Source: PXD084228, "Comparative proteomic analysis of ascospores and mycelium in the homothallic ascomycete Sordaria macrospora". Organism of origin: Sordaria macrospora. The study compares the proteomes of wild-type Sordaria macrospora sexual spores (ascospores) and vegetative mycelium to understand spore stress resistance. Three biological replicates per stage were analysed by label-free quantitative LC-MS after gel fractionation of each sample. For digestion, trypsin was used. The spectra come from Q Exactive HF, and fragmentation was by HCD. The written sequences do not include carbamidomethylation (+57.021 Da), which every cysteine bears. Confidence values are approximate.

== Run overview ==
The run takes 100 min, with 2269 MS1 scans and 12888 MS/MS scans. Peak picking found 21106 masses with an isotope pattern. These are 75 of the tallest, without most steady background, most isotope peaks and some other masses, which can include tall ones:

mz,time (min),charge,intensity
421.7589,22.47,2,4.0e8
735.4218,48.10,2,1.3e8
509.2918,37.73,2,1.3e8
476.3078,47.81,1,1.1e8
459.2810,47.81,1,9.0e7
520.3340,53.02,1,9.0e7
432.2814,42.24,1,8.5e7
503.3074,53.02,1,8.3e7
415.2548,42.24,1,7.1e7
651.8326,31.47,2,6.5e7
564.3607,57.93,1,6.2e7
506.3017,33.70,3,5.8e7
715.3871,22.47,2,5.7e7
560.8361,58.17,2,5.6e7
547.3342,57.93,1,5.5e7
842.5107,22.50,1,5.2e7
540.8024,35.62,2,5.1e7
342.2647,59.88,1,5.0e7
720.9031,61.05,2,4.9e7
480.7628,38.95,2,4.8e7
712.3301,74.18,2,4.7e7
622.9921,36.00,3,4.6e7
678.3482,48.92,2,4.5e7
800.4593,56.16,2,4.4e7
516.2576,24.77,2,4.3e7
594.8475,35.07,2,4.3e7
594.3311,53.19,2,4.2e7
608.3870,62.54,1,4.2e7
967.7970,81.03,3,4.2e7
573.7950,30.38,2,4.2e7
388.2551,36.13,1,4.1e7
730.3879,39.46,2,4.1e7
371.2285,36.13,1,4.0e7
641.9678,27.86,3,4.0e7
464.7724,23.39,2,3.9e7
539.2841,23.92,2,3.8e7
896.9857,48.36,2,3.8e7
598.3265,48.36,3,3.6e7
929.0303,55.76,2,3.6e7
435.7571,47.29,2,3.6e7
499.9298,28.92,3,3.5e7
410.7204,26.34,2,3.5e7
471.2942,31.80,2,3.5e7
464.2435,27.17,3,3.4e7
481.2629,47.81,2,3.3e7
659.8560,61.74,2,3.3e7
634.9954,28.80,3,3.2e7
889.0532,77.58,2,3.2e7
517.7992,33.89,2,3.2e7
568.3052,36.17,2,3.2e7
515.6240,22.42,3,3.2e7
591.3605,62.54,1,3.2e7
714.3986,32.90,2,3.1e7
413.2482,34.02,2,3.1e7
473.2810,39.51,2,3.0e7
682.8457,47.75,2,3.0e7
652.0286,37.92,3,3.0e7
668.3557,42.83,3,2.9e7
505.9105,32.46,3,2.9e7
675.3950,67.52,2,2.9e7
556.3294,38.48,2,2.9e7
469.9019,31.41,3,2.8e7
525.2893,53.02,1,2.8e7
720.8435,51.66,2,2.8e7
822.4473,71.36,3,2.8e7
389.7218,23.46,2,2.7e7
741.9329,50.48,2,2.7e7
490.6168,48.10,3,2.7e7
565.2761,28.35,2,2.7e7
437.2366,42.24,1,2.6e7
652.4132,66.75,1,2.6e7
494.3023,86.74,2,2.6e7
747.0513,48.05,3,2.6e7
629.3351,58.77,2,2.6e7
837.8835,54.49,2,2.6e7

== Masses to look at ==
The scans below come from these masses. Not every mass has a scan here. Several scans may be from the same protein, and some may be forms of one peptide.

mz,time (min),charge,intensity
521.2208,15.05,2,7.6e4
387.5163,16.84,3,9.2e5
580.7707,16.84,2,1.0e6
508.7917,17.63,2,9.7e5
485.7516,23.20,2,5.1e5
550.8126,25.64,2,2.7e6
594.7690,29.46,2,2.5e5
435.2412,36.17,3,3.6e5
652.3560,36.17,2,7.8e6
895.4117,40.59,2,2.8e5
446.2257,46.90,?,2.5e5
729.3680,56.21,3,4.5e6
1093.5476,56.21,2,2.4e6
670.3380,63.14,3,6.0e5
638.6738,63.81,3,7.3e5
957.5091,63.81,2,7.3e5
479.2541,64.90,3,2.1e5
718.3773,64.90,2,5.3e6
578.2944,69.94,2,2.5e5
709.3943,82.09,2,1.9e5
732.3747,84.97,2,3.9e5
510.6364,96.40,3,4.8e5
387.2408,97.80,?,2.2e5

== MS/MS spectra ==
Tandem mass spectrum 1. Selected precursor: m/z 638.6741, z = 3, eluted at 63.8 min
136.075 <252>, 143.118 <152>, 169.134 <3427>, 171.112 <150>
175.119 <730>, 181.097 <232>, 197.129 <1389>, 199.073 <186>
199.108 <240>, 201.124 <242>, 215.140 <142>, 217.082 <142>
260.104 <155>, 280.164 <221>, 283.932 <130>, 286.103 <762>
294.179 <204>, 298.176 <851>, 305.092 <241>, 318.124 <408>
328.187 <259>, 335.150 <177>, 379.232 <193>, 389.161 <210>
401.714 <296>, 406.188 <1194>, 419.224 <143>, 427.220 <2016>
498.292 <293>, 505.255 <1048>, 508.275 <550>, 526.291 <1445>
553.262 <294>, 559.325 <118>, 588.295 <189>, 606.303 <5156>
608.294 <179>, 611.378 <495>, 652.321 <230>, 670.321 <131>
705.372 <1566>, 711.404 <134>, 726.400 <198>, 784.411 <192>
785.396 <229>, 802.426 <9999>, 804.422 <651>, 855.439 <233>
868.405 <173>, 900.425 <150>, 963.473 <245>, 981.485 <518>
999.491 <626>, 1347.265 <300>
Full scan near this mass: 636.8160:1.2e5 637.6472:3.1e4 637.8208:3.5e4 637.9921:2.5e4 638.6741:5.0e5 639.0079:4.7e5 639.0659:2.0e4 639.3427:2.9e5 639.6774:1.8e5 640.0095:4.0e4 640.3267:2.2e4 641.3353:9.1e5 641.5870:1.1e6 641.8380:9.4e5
Labelled peaks:
175.119,y(1) +R
335.150,y(2) +C
406.188,y(3) +A
505.255,y(4) +V
606.303,y(5) +T
705.372,y(6) +V
802.426,y(7) +P
401.714,y(7)++
199.108,b(2) +PT
427.220,b(4) +LD
526.291,b(5) +V
726.400,b(7) +LS
855.439,b(8) +E
999.491,b(10) +SG
318.124,y(2)-NH3
389.161,y(3)-NH3
588.295,y(5)-H2O
784.411,y(7)-H2O
785.396,y(7)-NH3
181.097,b(2)-H2O
294.179,b(3)-H2O
508.275,b(5)-H2O
981.485,b(10)-H2O
171.112,a(2)
498.292,a(5)
169.134,internal PV-CO
197.129,internal PV
199.073,internal SE-H2O
201.124,internal LS
215.140,internal TL
217.082,internal SE
280.164,internal PVT-H2O
298.176,internal PVT
328.187,internal LDV
Candidates:
1. PTLDVLSESGIPVTVACR (high, 99%)
Source protein: Saccharopine dehydrogenase [NADP(+), L-glutamate-forming] (SMACR_02595, A0A8S9A061)

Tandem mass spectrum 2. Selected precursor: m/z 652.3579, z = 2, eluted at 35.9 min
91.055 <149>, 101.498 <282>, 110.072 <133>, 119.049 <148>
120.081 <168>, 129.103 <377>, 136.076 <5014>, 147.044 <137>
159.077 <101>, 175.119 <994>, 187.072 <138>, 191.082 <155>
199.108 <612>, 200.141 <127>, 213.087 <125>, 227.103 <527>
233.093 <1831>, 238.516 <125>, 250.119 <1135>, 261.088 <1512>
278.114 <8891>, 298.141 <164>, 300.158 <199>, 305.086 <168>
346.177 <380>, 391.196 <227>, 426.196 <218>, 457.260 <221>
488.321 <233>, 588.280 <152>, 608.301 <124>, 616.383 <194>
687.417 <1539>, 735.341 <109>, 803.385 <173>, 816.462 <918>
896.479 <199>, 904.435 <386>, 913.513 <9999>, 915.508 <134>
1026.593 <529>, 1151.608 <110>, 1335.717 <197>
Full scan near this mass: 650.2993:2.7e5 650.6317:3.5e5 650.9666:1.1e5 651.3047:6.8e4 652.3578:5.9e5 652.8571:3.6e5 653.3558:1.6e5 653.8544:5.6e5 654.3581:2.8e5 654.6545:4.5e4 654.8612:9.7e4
Labelled peaks:
175.119,y(1) +R
488.321,y(4) +TVI
616.383,y(5) +Q
687.417,y(6) +A
816.462,y(7) +E
913.513,y(8) +P
457.260,y(8)++
1026.593,y(9) +I
278.114,b(2) +YN
391.196,b(3) +I
896.479,y(8)-NH3
261.088,b(2)-NH3
250.119,a(2)
199.108,internal PE-CO
227.103,internal PE
298.141,internal PEA
136.076,Y immonium
Candidates:
1. YNIPEAQTVIR (high, 99%)
Source protein: Saccharopine dehydrogenase [NADP(+), L-glutamate-forming] (SMACR_02595, A0A8S9A061)

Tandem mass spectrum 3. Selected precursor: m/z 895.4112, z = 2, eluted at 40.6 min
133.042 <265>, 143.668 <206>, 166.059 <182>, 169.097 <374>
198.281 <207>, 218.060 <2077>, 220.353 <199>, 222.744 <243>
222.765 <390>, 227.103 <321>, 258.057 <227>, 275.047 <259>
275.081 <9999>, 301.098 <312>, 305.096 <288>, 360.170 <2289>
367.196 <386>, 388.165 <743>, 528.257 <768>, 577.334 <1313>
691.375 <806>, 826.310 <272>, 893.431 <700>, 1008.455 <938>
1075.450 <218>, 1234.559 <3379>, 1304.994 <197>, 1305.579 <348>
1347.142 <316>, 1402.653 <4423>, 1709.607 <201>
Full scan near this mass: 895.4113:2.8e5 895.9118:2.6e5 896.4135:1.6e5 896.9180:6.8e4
Labelled peaks:
367.196,y(3) +GYK
577.334,y(5) +PL
691.375,y(6) +N
893.431,y(8) +SD
1008.455,y(9) +D
1234.559,y(11) +PE
1305.579,y(12) +A
1402.653,y(13) +P
218.060,b(2) +CG
275.081,b(3) +G
388.165,b(4) +L
133.042,a(1)
360.170,a(4)
169.097,internal PA
227.103,internal PE
Candidates:
1. CGGLPAPEDSDNPLGYK (high, 99%)
Source protein: Saccharopine dehydrogenase [NADP(+), L-glutamate-forming] (SMACR_02595, A0A8S9A061)

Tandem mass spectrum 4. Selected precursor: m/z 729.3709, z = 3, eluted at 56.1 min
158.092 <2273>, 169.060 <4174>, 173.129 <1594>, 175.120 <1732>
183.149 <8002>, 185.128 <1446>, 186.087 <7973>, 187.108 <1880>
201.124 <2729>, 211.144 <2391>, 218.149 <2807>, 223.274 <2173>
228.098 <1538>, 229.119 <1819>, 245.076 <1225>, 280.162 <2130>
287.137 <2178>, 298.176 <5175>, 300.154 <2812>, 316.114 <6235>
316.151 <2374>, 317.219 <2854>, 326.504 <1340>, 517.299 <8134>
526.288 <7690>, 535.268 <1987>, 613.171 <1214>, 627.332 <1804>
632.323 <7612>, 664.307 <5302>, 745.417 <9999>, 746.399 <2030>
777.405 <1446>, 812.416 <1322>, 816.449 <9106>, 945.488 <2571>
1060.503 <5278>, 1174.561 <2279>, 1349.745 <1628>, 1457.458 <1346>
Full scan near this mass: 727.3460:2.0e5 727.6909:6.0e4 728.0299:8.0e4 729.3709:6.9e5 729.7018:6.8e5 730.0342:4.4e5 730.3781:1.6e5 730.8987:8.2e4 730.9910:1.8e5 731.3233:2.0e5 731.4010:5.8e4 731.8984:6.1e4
Labelled peaks:
218.149,y(2) +AK
317.219,y(3) +V
517.299,y(5) +AE
632.323,y(6) +D
745.417,y(7) +L
816.449,y(8) +A
945.488,y(9) +E
1174.561,y(11) +ND
186.087,b(2) +NA
287.137,b(3) +T
812.416,b(8)
201.124,y(2)-NH3
169.060,b(2)-NH3
158.092,a(2)
183.149,internal PI-CO
185.128,internal AL
211.144,internal PI
229.119,internal LD
245.076,internal DE
298.176,internal PIS
300.154,internal ALD
316.114,internal DEA
316.151,internal SLD
526.288,internal PISLD
Candidates:
1. NATPISLDVTNDEALDAEVAK (high, 99%)
Source protein: Saccharopine dehydrogenase [NADP(+), L-glutamate-forming] (SMACR_02595, A0A8S9A061)

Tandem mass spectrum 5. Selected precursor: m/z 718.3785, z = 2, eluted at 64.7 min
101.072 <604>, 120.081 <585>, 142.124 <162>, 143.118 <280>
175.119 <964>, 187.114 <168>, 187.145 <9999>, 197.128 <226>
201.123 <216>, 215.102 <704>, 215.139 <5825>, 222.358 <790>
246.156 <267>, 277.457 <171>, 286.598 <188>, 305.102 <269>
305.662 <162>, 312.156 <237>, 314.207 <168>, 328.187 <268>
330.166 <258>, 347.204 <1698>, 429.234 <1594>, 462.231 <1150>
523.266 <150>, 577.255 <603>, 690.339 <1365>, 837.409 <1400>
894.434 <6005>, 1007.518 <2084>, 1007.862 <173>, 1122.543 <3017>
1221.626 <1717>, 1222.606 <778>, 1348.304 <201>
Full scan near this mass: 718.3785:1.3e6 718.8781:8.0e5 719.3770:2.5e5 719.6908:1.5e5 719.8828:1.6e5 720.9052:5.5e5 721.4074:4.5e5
Labelled peaks:
175.119,y(1) +R
246.156,y(2) +A
347.204,y(3) +T
462.231,y(4) +D
577.255,y(5) +D
690.339,y(6) +L
837.409,y(7) +F
894.434,y(8) +G
1007.518,y(9) +I
1122.543,y(10) +D
215.139,b(2) +TL
314.207,b(3) +V
429.234,b(4) +D
197.128,b(2)-H2O
187.145,a(2)
215.102,internal VD
328.187,internal LVD
120.081,F immonium
Candidates:
1. TLVDIGFLDDTAR (high, 99%)
Source protein: Saccharopine dehydrogenase [NADP(+), L-glutamate-forming] (SMACR_02595, A0A8S9A061)

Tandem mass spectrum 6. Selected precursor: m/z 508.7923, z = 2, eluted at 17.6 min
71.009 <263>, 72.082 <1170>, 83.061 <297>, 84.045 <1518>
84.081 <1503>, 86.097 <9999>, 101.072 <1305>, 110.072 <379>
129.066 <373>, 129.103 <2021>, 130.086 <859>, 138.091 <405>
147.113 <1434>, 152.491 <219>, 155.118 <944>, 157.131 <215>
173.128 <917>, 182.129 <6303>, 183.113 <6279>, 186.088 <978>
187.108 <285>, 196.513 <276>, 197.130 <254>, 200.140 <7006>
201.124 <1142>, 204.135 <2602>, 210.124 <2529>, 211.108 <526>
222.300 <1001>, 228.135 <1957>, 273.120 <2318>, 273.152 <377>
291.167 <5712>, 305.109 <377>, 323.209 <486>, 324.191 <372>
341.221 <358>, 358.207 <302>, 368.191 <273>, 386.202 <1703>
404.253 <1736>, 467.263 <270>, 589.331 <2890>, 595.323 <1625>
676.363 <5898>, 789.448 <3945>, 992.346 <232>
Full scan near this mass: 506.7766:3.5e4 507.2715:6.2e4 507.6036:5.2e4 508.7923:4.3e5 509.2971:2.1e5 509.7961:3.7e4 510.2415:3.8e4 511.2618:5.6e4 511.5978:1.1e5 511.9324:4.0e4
Labelled peaks:
147.113,y(1) +K
204.135,y(2) +G
291.167,y(3) +S
404.253,y(4) +I
589.331,y(6) +GQ
676.363,y(7) +S
789.448,y(8) +L
228.135,b(2) +QV
341.221,b(3) +L
129.103,y(1)-H2O
130.086,y(1)-NH3
187.108,y(2)-NH3
210.124,b(2)-H2O
211.108,b(2)-NH3
323.209,b(3)-H2O
324.191,b(3)-NH3
467.263,b(5)-H2O
595.323,b(6)-H2O
101.072,a(1)
200.140,a(2)
173.128,internal LS-CO
183.113,internal LS-H2O
186.088,internal GQ
201.124,internal LS
273.120,internal SGQ
386.202,internal LSGQ
72.082,V immonium
84.045,Q-NH3 immonium
84.081,K-NH3 immonium
86.097,L/I immonium
Candidates:
1. QVLSGQISGK (high, 99%)
Source protein: Saccharopine dehydrogenase [NADP(+), L-glutamate-forming] (SMACR_02595, A0A8S9A061)

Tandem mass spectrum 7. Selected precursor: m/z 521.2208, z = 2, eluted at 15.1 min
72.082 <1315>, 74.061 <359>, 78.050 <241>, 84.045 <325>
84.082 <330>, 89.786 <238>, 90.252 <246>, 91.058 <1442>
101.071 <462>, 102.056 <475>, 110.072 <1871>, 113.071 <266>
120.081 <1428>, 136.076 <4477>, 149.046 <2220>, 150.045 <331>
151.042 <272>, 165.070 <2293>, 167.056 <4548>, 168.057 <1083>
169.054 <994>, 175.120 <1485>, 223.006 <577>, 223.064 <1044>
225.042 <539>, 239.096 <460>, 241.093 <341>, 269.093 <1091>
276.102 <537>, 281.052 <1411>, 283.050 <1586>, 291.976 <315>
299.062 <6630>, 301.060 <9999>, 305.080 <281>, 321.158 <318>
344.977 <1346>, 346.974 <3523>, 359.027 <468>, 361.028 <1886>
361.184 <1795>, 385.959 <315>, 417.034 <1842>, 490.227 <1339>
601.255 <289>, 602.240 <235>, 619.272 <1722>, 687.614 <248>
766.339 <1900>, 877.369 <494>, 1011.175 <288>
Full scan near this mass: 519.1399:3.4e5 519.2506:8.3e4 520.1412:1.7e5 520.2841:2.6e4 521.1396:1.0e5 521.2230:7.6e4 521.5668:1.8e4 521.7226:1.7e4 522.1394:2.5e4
Labelled peaks:
175.120,y(1) +R
361.184,y(3) +GE
490.227,y(4) +E
619.272,y(5) +E
766.339,y(6) +F
276.102,b(2) +M[+15.9949]Q
601.255,y(5)-H2O
602.240,y(5)-NH3
877.369,y(7)-NH3
84.045,E-H2O immonium
101.071,Q immonium
102.056,E immonium
120.081,F immonium
Candidates:
1. M[+15.9949]QFEEGER (high, 99%)
Source protein: Saccharopine dehydrogenase [NADP(+), L-glutamate-forming] (SMACR_02595, A0A8S9A061)

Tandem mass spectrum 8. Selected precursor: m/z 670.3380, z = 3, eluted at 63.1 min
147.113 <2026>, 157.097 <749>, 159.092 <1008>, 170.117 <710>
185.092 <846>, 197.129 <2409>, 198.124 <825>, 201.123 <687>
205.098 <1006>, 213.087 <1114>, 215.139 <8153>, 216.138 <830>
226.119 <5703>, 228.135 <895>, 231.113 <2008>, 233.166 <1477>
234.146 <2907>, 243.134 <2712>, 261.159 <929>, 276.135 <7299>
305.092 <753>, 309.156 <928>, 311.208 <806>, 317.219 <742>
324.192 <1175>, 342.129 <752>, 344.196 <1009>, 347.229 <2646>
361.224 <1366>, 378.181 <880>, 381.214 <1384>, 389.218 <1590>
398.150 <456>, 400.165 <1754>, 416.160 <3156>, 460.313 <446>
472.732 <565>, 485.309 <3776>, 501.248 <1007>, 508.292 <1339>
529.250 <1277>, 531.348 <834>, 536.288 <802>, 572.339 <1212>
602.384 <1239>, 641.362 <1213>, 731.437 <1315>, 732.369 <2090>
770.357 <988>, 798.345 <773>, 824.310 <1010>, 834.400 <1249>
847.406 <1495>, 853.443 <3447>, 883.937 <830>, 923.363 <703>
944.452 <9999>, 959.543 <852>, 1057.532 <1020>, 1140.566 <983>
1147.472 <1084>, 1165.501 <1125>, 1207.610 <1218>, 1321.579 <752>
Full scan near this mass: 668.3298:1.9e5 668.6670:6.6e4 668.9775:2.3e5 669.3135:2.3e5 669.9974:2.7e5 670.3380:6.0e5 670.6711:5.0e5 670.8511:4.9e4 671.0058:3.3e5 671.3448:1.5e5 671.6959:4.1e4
Labelled peaks:
147.113,y(1) +K
234.146,y(2) +S
347.229,y(3) +L
460.313,y(4) +I
531.348,y(5) +A
602.384,y(6) +A
731.437,y(7) +E
959.543,y(9) +DL
1207.610,y(11) +PE[+21.9819]
834.400,y(17)++
883.937,y(18)++ +V
243.134,b(2) +EI
1165.501,b(12)
216.138,y(2)-H2O
324.192,b(3)-H2O
381.214,b(4)-H2O
1147.472,b(12)-H2O
215.139,a(2)
228.135,internal VGA
Candidates:
1. EIVGAASSSPEDLEAAILSK plus a sodium ion in place of a proton (+21.982 Da), site not determined (fairly high, 90%)
Source protein: Saccharopine dehydrogenase [NADP(+), L-glutamate-forming] (SMACR_02595, A0A8S9A061)

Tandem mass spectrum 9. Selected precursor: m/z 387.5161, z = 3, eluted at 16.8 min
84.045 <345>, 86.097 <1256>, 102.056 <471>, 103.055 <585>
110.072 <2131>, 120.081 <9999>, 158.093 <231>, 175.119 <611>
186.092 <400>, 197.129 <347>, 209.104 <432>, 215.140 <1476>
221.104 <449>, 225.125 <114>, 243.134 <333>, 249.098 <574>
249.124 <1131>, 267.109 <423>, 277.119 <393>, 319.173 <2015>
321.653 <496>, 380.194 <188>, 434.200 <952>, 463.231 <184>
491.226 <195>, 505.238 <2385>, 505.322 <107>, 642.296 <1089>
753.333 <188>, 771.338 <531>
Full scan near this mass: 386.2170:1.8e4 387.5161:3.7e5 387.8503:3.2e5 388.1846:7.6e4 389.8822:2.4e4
Labelled peaks:
175.119,y(1) +R
319.173,y(3) +GS
434.200,y(4) +D
505.238,y(5) +A
642.296,y(6) +H
321.653,y(6)++
771.338,y(7) +E
277.119,b(2) +FE
158.093,y(1)-NH3
753.333,y(7)-H2O
249.124,a(2)
209.104,internal HA
215.140,internal EI-CO
225.125,internal EI-H2O
243.134,internal EI
249.098,internal EH-H2O
267.109,internal EH
380.194,internal IEH
84.045,E-H2O immonium
86.097,L/I immonium
102.056,E immonium
110.072,H immonium
120.081,F immonium
Candidates:
1. FEIEHADGSR (high, 99%)
Source protein: Saccharopine dehydrogenase [NADP(+), L-glutamate-forming] (SMACR_02595, A0A8S9A061)

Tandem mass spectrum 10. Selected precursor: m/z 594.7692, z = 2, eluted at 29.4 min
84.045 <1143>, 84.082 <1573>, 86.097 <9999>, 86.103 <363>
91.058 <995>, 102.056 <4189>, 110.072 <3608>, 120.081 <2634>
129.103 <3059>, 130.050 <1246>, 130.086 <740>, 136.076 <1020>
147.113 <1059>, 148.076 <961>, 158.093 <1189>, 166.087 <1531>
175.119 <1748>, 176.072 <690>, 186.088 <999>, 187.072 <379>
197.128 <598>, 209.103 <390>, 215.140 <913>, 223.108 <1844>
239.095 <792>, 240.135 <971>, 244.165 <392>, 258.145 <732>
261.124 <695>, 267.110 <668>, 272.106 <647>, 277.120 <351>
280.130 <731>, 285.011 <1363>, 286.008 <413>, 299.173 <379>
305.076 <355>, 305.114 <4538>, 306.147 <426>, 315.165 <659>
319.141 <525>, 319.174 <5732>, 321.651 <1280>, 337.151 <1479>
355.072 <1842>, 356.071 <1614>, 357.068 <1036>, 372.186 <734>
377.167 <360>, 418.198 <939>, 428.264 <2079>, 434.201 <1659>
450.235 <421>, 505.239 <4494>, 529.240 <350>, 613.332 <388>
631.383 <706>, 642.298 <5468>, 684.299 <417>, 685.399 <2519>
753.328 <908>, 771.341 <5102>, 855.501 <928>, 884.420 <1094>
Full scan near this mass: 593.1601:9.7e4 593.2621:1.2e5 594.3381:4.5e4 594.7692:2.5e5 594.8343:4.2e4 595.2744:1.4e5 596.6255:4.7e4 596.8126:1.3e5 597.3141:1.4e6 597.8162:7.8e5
Against scan 9, this peptide measures about 28.00 Da heavier. Recurring here: scan 9's y(1), y(3), y(4), y(5), y(6), y(6)++ and y(7). Moved by the same mass: that scan's b(2) to 305.114.
Labelled peaks:
175.119,y(1) +R
319.174,y(3) +GS
434.201,y(4) +D
505.239,y(5) +A
642.298,y(6) +H
321.651,y(6)++
771.341,y(7) +E
884.420,y(8) +I
176.072,b(1) +[+27.9949]-F
305.114,b(2) +E
418.198,b(3) +I
684.299,b(5) +EH
158.093,y(1)-NH3
753.328,y(7)-H2O
377.167,y(7)-H2O++
148.076,a(1)
277.120,a(2)
187.072,internal AD
209.103,internal HA
267.110,internal EH
84.045,E-H2O immonium
86.097,L/I immonium
102.056,E immonium
110.072,H immonium
120.081,F immonium
Candidates:
1. [+27.9949]-FEIEHADGSR (fairly high, 90%)
Source protein: Saccharopine dehydrogenase [NADP(+), L-glutamate-forming] (SMACR_02595, A0A8S9A061)

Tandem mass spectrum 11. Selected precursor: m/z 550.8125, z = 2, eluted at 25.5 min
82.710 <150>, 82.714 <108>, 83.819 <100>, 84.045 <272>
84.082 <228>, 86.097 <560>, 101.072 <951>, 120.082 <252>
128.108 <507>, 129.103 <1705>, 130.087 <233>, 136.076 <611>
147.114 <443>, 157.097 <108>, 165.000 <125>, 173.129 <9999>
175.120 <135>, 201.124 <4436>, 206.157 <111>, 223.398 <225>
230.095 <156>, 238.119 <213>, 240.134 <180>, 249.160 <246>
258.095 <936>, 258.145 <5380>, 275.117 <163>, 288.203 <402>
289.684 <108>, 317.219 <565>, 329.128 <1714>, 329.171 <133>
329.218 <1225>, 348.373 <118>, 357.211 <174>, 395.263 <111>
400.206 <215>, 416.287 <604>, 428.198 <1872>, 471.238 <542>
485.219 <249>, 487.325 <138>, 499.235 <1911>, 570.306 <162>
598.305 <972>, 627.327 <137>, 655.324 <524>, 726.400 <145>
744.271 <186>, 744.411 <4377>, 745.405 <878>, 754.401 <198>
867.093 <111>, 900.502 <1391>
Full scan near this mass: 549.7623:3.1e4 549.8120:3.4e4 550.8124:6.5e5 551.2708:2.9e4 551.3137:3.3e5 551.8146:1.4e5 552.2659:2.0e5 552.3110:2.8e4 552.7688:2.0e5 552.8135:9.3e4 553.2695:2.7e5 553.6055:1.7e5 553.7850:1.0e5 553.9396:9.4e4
Labelled peaks:
147.114,y(1) +K
317.219,y(3) +AV
416.287,y(4) +V
487.325,y(5) +A
744.411,y(7) +PC
900.502,y(9) +GV
201.124,b(2) +TV
258.145,b(3) +G
357.211,b(4) +V
129.103,y(1)-H2O
130.087,y(1)-NH3
240.134,b(3)-H2O
173.129,a(2)
329.218,a(4)
157.097,internal VG
329.128,internal PCA
428.198,internal VPCA
499.235,internal PCAVA
598.305,internal PCAVAV
84.082,K-NH3 immonium
Candidates:
1. TVGVPCAVAVK (high, 99%)
Source protein: Saccharopine dehydrogenase [NADP(+), L-glutamate-forming] (SMACR_02595, A0A8S9A061)

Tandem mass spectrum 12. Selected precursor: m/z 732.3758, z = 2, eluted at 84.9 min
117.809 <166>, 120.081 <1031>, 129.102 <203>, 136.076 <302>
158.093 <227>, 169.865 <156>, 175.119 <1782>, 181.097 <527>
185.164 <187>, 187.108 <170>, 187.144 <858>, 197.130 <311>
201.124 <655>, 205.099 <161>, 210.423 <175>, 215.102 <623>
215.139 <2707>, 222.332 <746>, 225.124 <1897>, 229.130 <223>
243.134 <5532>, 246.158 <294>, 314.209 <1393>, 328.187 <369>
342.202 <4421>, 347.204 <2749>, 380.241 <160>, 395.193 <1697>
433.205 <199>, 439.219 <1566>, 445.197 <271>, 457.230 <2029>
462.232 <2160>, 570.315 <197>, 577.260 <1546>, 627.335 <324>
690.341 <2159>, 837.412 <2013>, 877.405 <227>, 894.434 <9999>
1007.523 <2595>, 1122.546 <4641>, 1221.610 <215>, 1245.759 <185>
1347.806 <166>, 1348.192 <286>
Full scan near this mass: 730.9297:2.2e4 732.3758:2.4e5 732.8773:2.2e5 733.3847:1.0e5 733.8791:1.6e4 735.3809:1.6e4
Relative to scan 5, the neutral mass is about 27.99 Da heavier. The peaks in common include that scan's y(3), y(4), y(5), y(6), y(7), y(8), y(9) and y(10). Shifted by that mass: that scan's b(2) to 243.134, b(3) to 342.202, b(4) to 457.230.
Labelled peaks:
175.119,y(1) +R
246.158,y(2) +A
347.204,y(3) +T
462.232,y(4) +D
577.260,y(5) +D
690.341,y(6) +L
837.412,y(7) +F
894.434,y(8) +G
1007.523,y(9) +I
1122.546,y(10) +D
1221.610,y(11) +V
243.134,b(2) +[+27.9949]-TL
342.202,b(3) +V
457.230,b(4) +D
570.315,b(5) +I
627.335,b(6) +G
158.093,y(1)-NH3
229.130,y(2)-NH3
877.405,y(8)-NH3
225.124,b(2)-H2O
439.219,b(4)-H2O
215.139,a(2)
314.209,a(3)
187.108,internal VD-CO
205.099,internal GF
215.102,internal VD
328.187,internal LVD
445.197,internal LDDT
120.081,F immonium
Candidates:
1. [+27.9949]-TLVDIGFLDDTAR (fairly high, 90%)
Source protein: Saccharopine dehydrogenase [NADP(+), L-glutamate-forming] (SMACR_02595, A0A8S9A061)

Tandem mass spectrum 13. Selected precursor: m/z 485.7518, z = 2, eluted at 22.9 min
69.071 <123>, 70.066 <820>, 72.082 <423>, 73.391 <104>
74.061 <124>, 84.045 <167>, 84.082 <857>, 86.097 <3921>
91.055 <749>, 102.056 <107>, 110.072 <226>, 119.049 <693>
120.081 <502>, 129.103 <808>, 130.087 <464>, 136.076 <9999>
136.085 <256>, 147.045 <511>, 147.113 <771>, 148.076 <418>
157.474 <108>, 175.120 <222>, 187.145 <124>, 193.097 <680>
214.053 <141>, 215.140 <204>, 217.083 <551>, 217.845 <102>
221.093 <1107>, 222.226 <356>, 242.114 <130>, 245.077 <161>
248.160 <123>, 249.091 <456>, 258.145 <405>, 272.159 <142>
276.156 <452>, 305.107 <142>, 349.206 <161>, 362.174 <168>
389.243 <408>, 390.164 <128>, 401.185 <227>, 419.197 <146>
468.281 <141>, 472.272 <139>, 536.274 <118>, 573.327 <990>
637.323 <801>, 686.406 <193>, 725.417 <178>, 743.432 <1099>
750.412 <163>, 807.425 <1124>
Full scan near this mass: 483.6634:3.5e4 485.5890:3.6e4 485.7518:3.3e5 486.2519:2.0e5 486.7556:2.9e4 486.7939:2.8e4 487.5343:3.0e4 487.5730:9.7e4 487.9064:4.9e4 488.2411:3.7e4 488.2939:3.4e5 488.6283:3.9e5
Labelled peaks:
147.113,y(1) +K
276.156,y(2) +E
389.243,y(3) +I
536.274,y(4) +M[+15.9949]
637.323,y(5) +T
750.412,y(6) +I
807.425,y(7) +G
221.093,b(2) +YG
129.103,y(1)-H2O
130.087,y(1)-NH3
258.145,y(2)-H2O
573.327,y(5)-CH4SO
686.406,y(6)-CH4SO
743.432,y(7)-CH4SO
193.097,a(2)
187.145,internal IT-CO
215.140,internal IT
249.091,internal TM[+15.9949]
272.159,internal GIT
362.174,internal ITM[+15.9949]
419.197,internal GITM[+15.9949]
74.061,T immonium
84.045,E-H2O immonium
84.082,K-NH3 immonium
86.097,L/I immonium
102.056,E immonium
136.076,Y immonium
Candidates:
1. YGITM[+15.9949]IEK (high, 99%)
Source protein: Saccharopine dehydrogenase [NADP(+), L-glutamate-forming] (SMACR_02595, A0A8S9A061)

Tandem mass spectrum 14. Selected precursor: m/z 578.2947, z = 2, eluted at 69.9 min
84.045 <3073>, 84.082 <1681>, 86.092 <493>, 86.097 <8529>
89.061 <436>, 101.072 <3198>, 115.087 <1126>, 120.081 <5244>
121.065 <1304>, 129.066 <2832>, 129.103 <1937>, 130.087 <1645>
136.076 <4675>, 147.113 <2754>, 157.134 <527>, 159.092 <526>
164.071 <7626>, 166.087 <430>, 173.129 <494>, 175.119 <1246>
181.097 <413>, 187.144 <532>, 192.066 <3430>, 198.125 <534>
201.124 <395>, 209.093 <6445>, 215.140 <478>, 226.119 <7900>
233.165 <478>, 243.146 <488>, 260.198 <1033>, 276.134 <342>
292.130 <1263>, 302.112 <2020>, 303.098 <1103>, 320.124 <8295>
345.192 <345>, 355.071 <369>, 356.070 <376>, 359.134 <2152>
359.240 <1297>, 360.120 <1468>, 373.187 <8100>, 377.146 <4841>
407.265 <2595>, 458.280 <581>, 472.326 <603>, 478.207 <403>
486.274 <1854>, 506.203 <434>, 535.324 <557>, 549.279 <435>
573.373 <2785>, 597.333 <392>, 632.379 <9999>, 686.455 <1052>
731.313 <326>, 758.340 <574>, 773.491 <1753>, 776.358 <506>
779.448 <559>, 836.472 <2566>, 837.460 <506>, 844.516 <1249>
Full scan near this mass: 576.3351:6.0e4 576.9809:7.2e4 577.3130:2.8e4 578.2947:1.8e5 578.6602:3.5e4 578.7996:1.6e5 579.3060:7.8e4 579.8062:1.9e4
Labelled peaks:
147.113,y(1) +K
260.198,y(2) +I
407.265,y(3) +F
535.324,y(4) +Q
632.379,y(5) +P
779.448,y(6) +F
836.472,y(7) +G
192.066,b(1) +[+27.9949]-Y
320.124,b(2) +Q
377.146,b(3) +G
129.103,y(1)-H2O
130.087,y(1)-NH3
302.112,b(2)-H2O
303.098,b(2)-NH3
359.134,b(3)-H2O
360.120,b(3)-NH3
506.203,b(4)-H2O
731.313,b(6)-H2O
164.071,a(1)
292.130,a(2)
198.125,internal PQ-CO
226.119,internal PQ
276.134,internal QF
373.187,internal FPQ
486.274,internal PQFI
84.045,Q-NH3 immonium
84.082,K-NH3 immonium
86.097,L/I immonium
101.072,Q immonium
120.081,F immonium
136.076,Y immonium
Candidates:
1. [+27.9949]-YQGFPQFIK (medium, 80%)
2. none of these (very low, 20%)
Source protein: Saccharopine dehydrogenase [NADP(+), L-glutamate-forming] (SMACR_02595, A0A8S9A061), if the peptide is right

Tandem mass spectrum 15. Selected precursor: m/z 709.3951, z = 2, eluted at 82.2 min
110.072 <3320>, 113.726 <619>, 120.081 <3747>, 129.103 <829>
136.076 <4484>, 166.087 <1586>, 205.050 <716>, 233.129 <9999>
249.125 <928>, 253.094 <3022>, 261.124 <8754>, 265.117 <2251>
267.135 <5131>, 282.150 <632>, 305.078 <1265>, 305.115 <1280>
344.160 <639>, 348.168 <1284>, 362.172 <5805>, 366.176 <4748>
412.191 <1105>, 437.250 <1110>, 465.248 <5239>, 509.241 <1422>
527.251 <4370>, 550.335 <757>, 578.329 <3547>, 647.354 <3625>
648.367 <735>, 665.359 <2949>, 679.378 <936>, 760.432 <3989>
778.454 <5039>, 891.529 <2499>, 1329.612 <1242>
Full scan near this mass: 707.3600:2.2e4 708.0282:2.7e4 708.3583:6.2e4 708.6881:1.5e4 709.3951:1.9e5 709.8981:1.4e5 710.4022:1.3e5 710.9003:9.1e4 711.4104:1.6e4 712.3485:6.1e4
Labelled peaks:
166.087,y(1) +F
267.135,y(2) +T
527.251,y(4) +PY
253.094,b(2) +HD
366.176,b(3) +L
465.248,b(4) +V
578.329,b(5) +I
665.359,b(6) +S
778.454,b(7) +L
891.529,b(8) +I
249.125,y(2)-H2O
412.191,y(3)-H2O
509.241,y(4)-H2O
348.168,b(3)-H2O
647.354,b(6)-H2O
760.432,b(7)-H2O
437.250,a(4)
550.335,a(5)
233.129,internal PY-CO
261.124,internal PY
265.117,internal YT
344.160,internal PYT-H2O
362.172,internal PYT
110.072,H immonium
120.081,F immonium
136.076,Y immonium
Candidates:
1. HDLVISLIPYTF (high, 99%)
Source protein: Saccharopine dehydrogenase [NADP(+), L-glutamate-forming] (SMACR_02595, A0A8S9A061)

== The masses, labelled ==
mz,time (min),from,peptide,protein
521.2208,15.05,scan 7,M[+15.9949]QFEEGER,"Saccharopine dehydrogenase [NADP(+), L-glutamate-forming] (A0A8S9A061)"
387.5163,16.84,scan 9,FEIEHADGSR,"Saccharopine dehydrogenase [NADP(+), L-glutamate-forming] (A0A8S9A061)"
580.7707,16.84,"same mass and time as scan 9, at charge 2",FEIEHADGSR,"Saccharopine dehydrogenase [NADP(+), L-glutamate-forming] (A0A8S9A061)"
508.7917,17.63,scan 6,QVLSGQISGK,"Saccharopine dehydrogenase [NADP(+), L-glutamate-forming] (A0A8S9A061)"
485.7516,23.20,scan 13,YGITM[+15.9949]IEK,"Saccharopine dehydrogenase [NADP(+), L-glutamate-forming] (A0A8S9A061)"
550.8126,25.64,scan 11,TVGVPCAVAVK,"Saccharopine dehydrogenase [NADP(+), L-glutamate-forming] (A0A8S9A061)"
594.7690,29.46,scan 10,[+27.9949]-FEIEHADGSR,"Saccharopine dehydrogenase [NADP(+), L-glutamate-forming] (A0A8S9A061)"
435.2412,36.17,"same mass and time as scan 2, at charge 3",YNIPEAQTVIR,"Saccharopine dehydrogenase [NADP(+), L-glutamate-forming] (A0A8S9A061)"
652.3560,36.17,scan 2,YNIPEAQTVIR,"Saccharopine dehydrogenase [NADP(+), L-glutamate-forming] (A0A8S9A061)"
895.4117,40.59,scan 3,CGGLPAPEDSDNPLGYK,"Saccharopine dehydrogenase [NADP(+), L-glutamate-forming] (A0A8S9A061)"
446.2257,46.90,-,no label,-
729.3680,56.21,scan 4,NATPISLDVTNDEALDAEVAK,"Saccharopine dehydrogenase [NADP(+), L-glutamate-forming] (A0A8S9A061)"
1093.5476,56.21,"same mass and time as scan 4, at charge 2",NATPISLDVTNDEALDAEVAK,"Saccharopine dehydrogenase [NADP(+), L-glutamate-forming] (A0A8S9A061)"
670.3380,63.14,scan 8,"EIVGAASSSPEDLEAAILSK and a sodium ion in place of a proton (+21.982 Da), position not fixed by the fragments","Saccharopine dehydrogenase [NADP(+), L-glutamate-forming] (A0A8S9A061)"
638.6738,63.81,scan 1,PTLDVLSESGIPVTVACR,"Saccharopine dehydrogenase [NADP(+), L-glutamate-forming] (A0A8S9A061)"
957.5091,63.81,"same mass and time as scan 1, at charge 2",PTLDVLSESGIPVTVACR,"Saccharopine dehydrogenase [NADP(+), L-glutamate-forming] (A0A8S9A061)"
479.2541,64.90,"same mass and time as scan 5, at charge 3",TLVDIGFLDDTAR,"Saccharopine dehydrogenase [NADP(+), L-glutamate-forming] (A0A8S9A061)"
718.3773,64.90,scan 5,TLVDIGFLDDTAR,"Saccharopine dehydrogenase [NADP(+), L-glutamate-forming] (A0A8S9A061)"
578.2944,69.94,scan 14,[+27.9949]-YQGFPQFIK (uncertain),"Saccharopine dehydrogenase [NADP(+), L-glutamate-forming] (A0A8S9A061), if the peptide is right"
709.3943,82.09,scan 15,HDLVISLIPYTF,"Saccharopine dehydrogenase [NADP(+), L-glutamate-forming] (A0A8S9A061)"
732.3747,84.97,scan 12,[+27.9949]-TLVDIGFLDDTAR,"Saccharopine dehydrogenase [NADP(+), L-glutamate-forming] (A0A8S9A061)"
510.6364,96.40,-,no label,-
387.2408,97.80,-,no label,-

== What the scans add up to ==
- Scans 1, 2, 3, 4, 5, 6, 7, 8, 9, 10, 11, 12, 13 and 15: 12 peptides of Saccharopine dehydrogenase [NADP(+), L-glutamate-forming] (SMACR_02595, A0A8S9A061). These scans cover residues 10-27, 41-73, 148-164, 226-236, 250-262, 277-296, 341-348, 357-366, 388-408 and 430-437 of its 440 residues. Scan 14 may belong here too.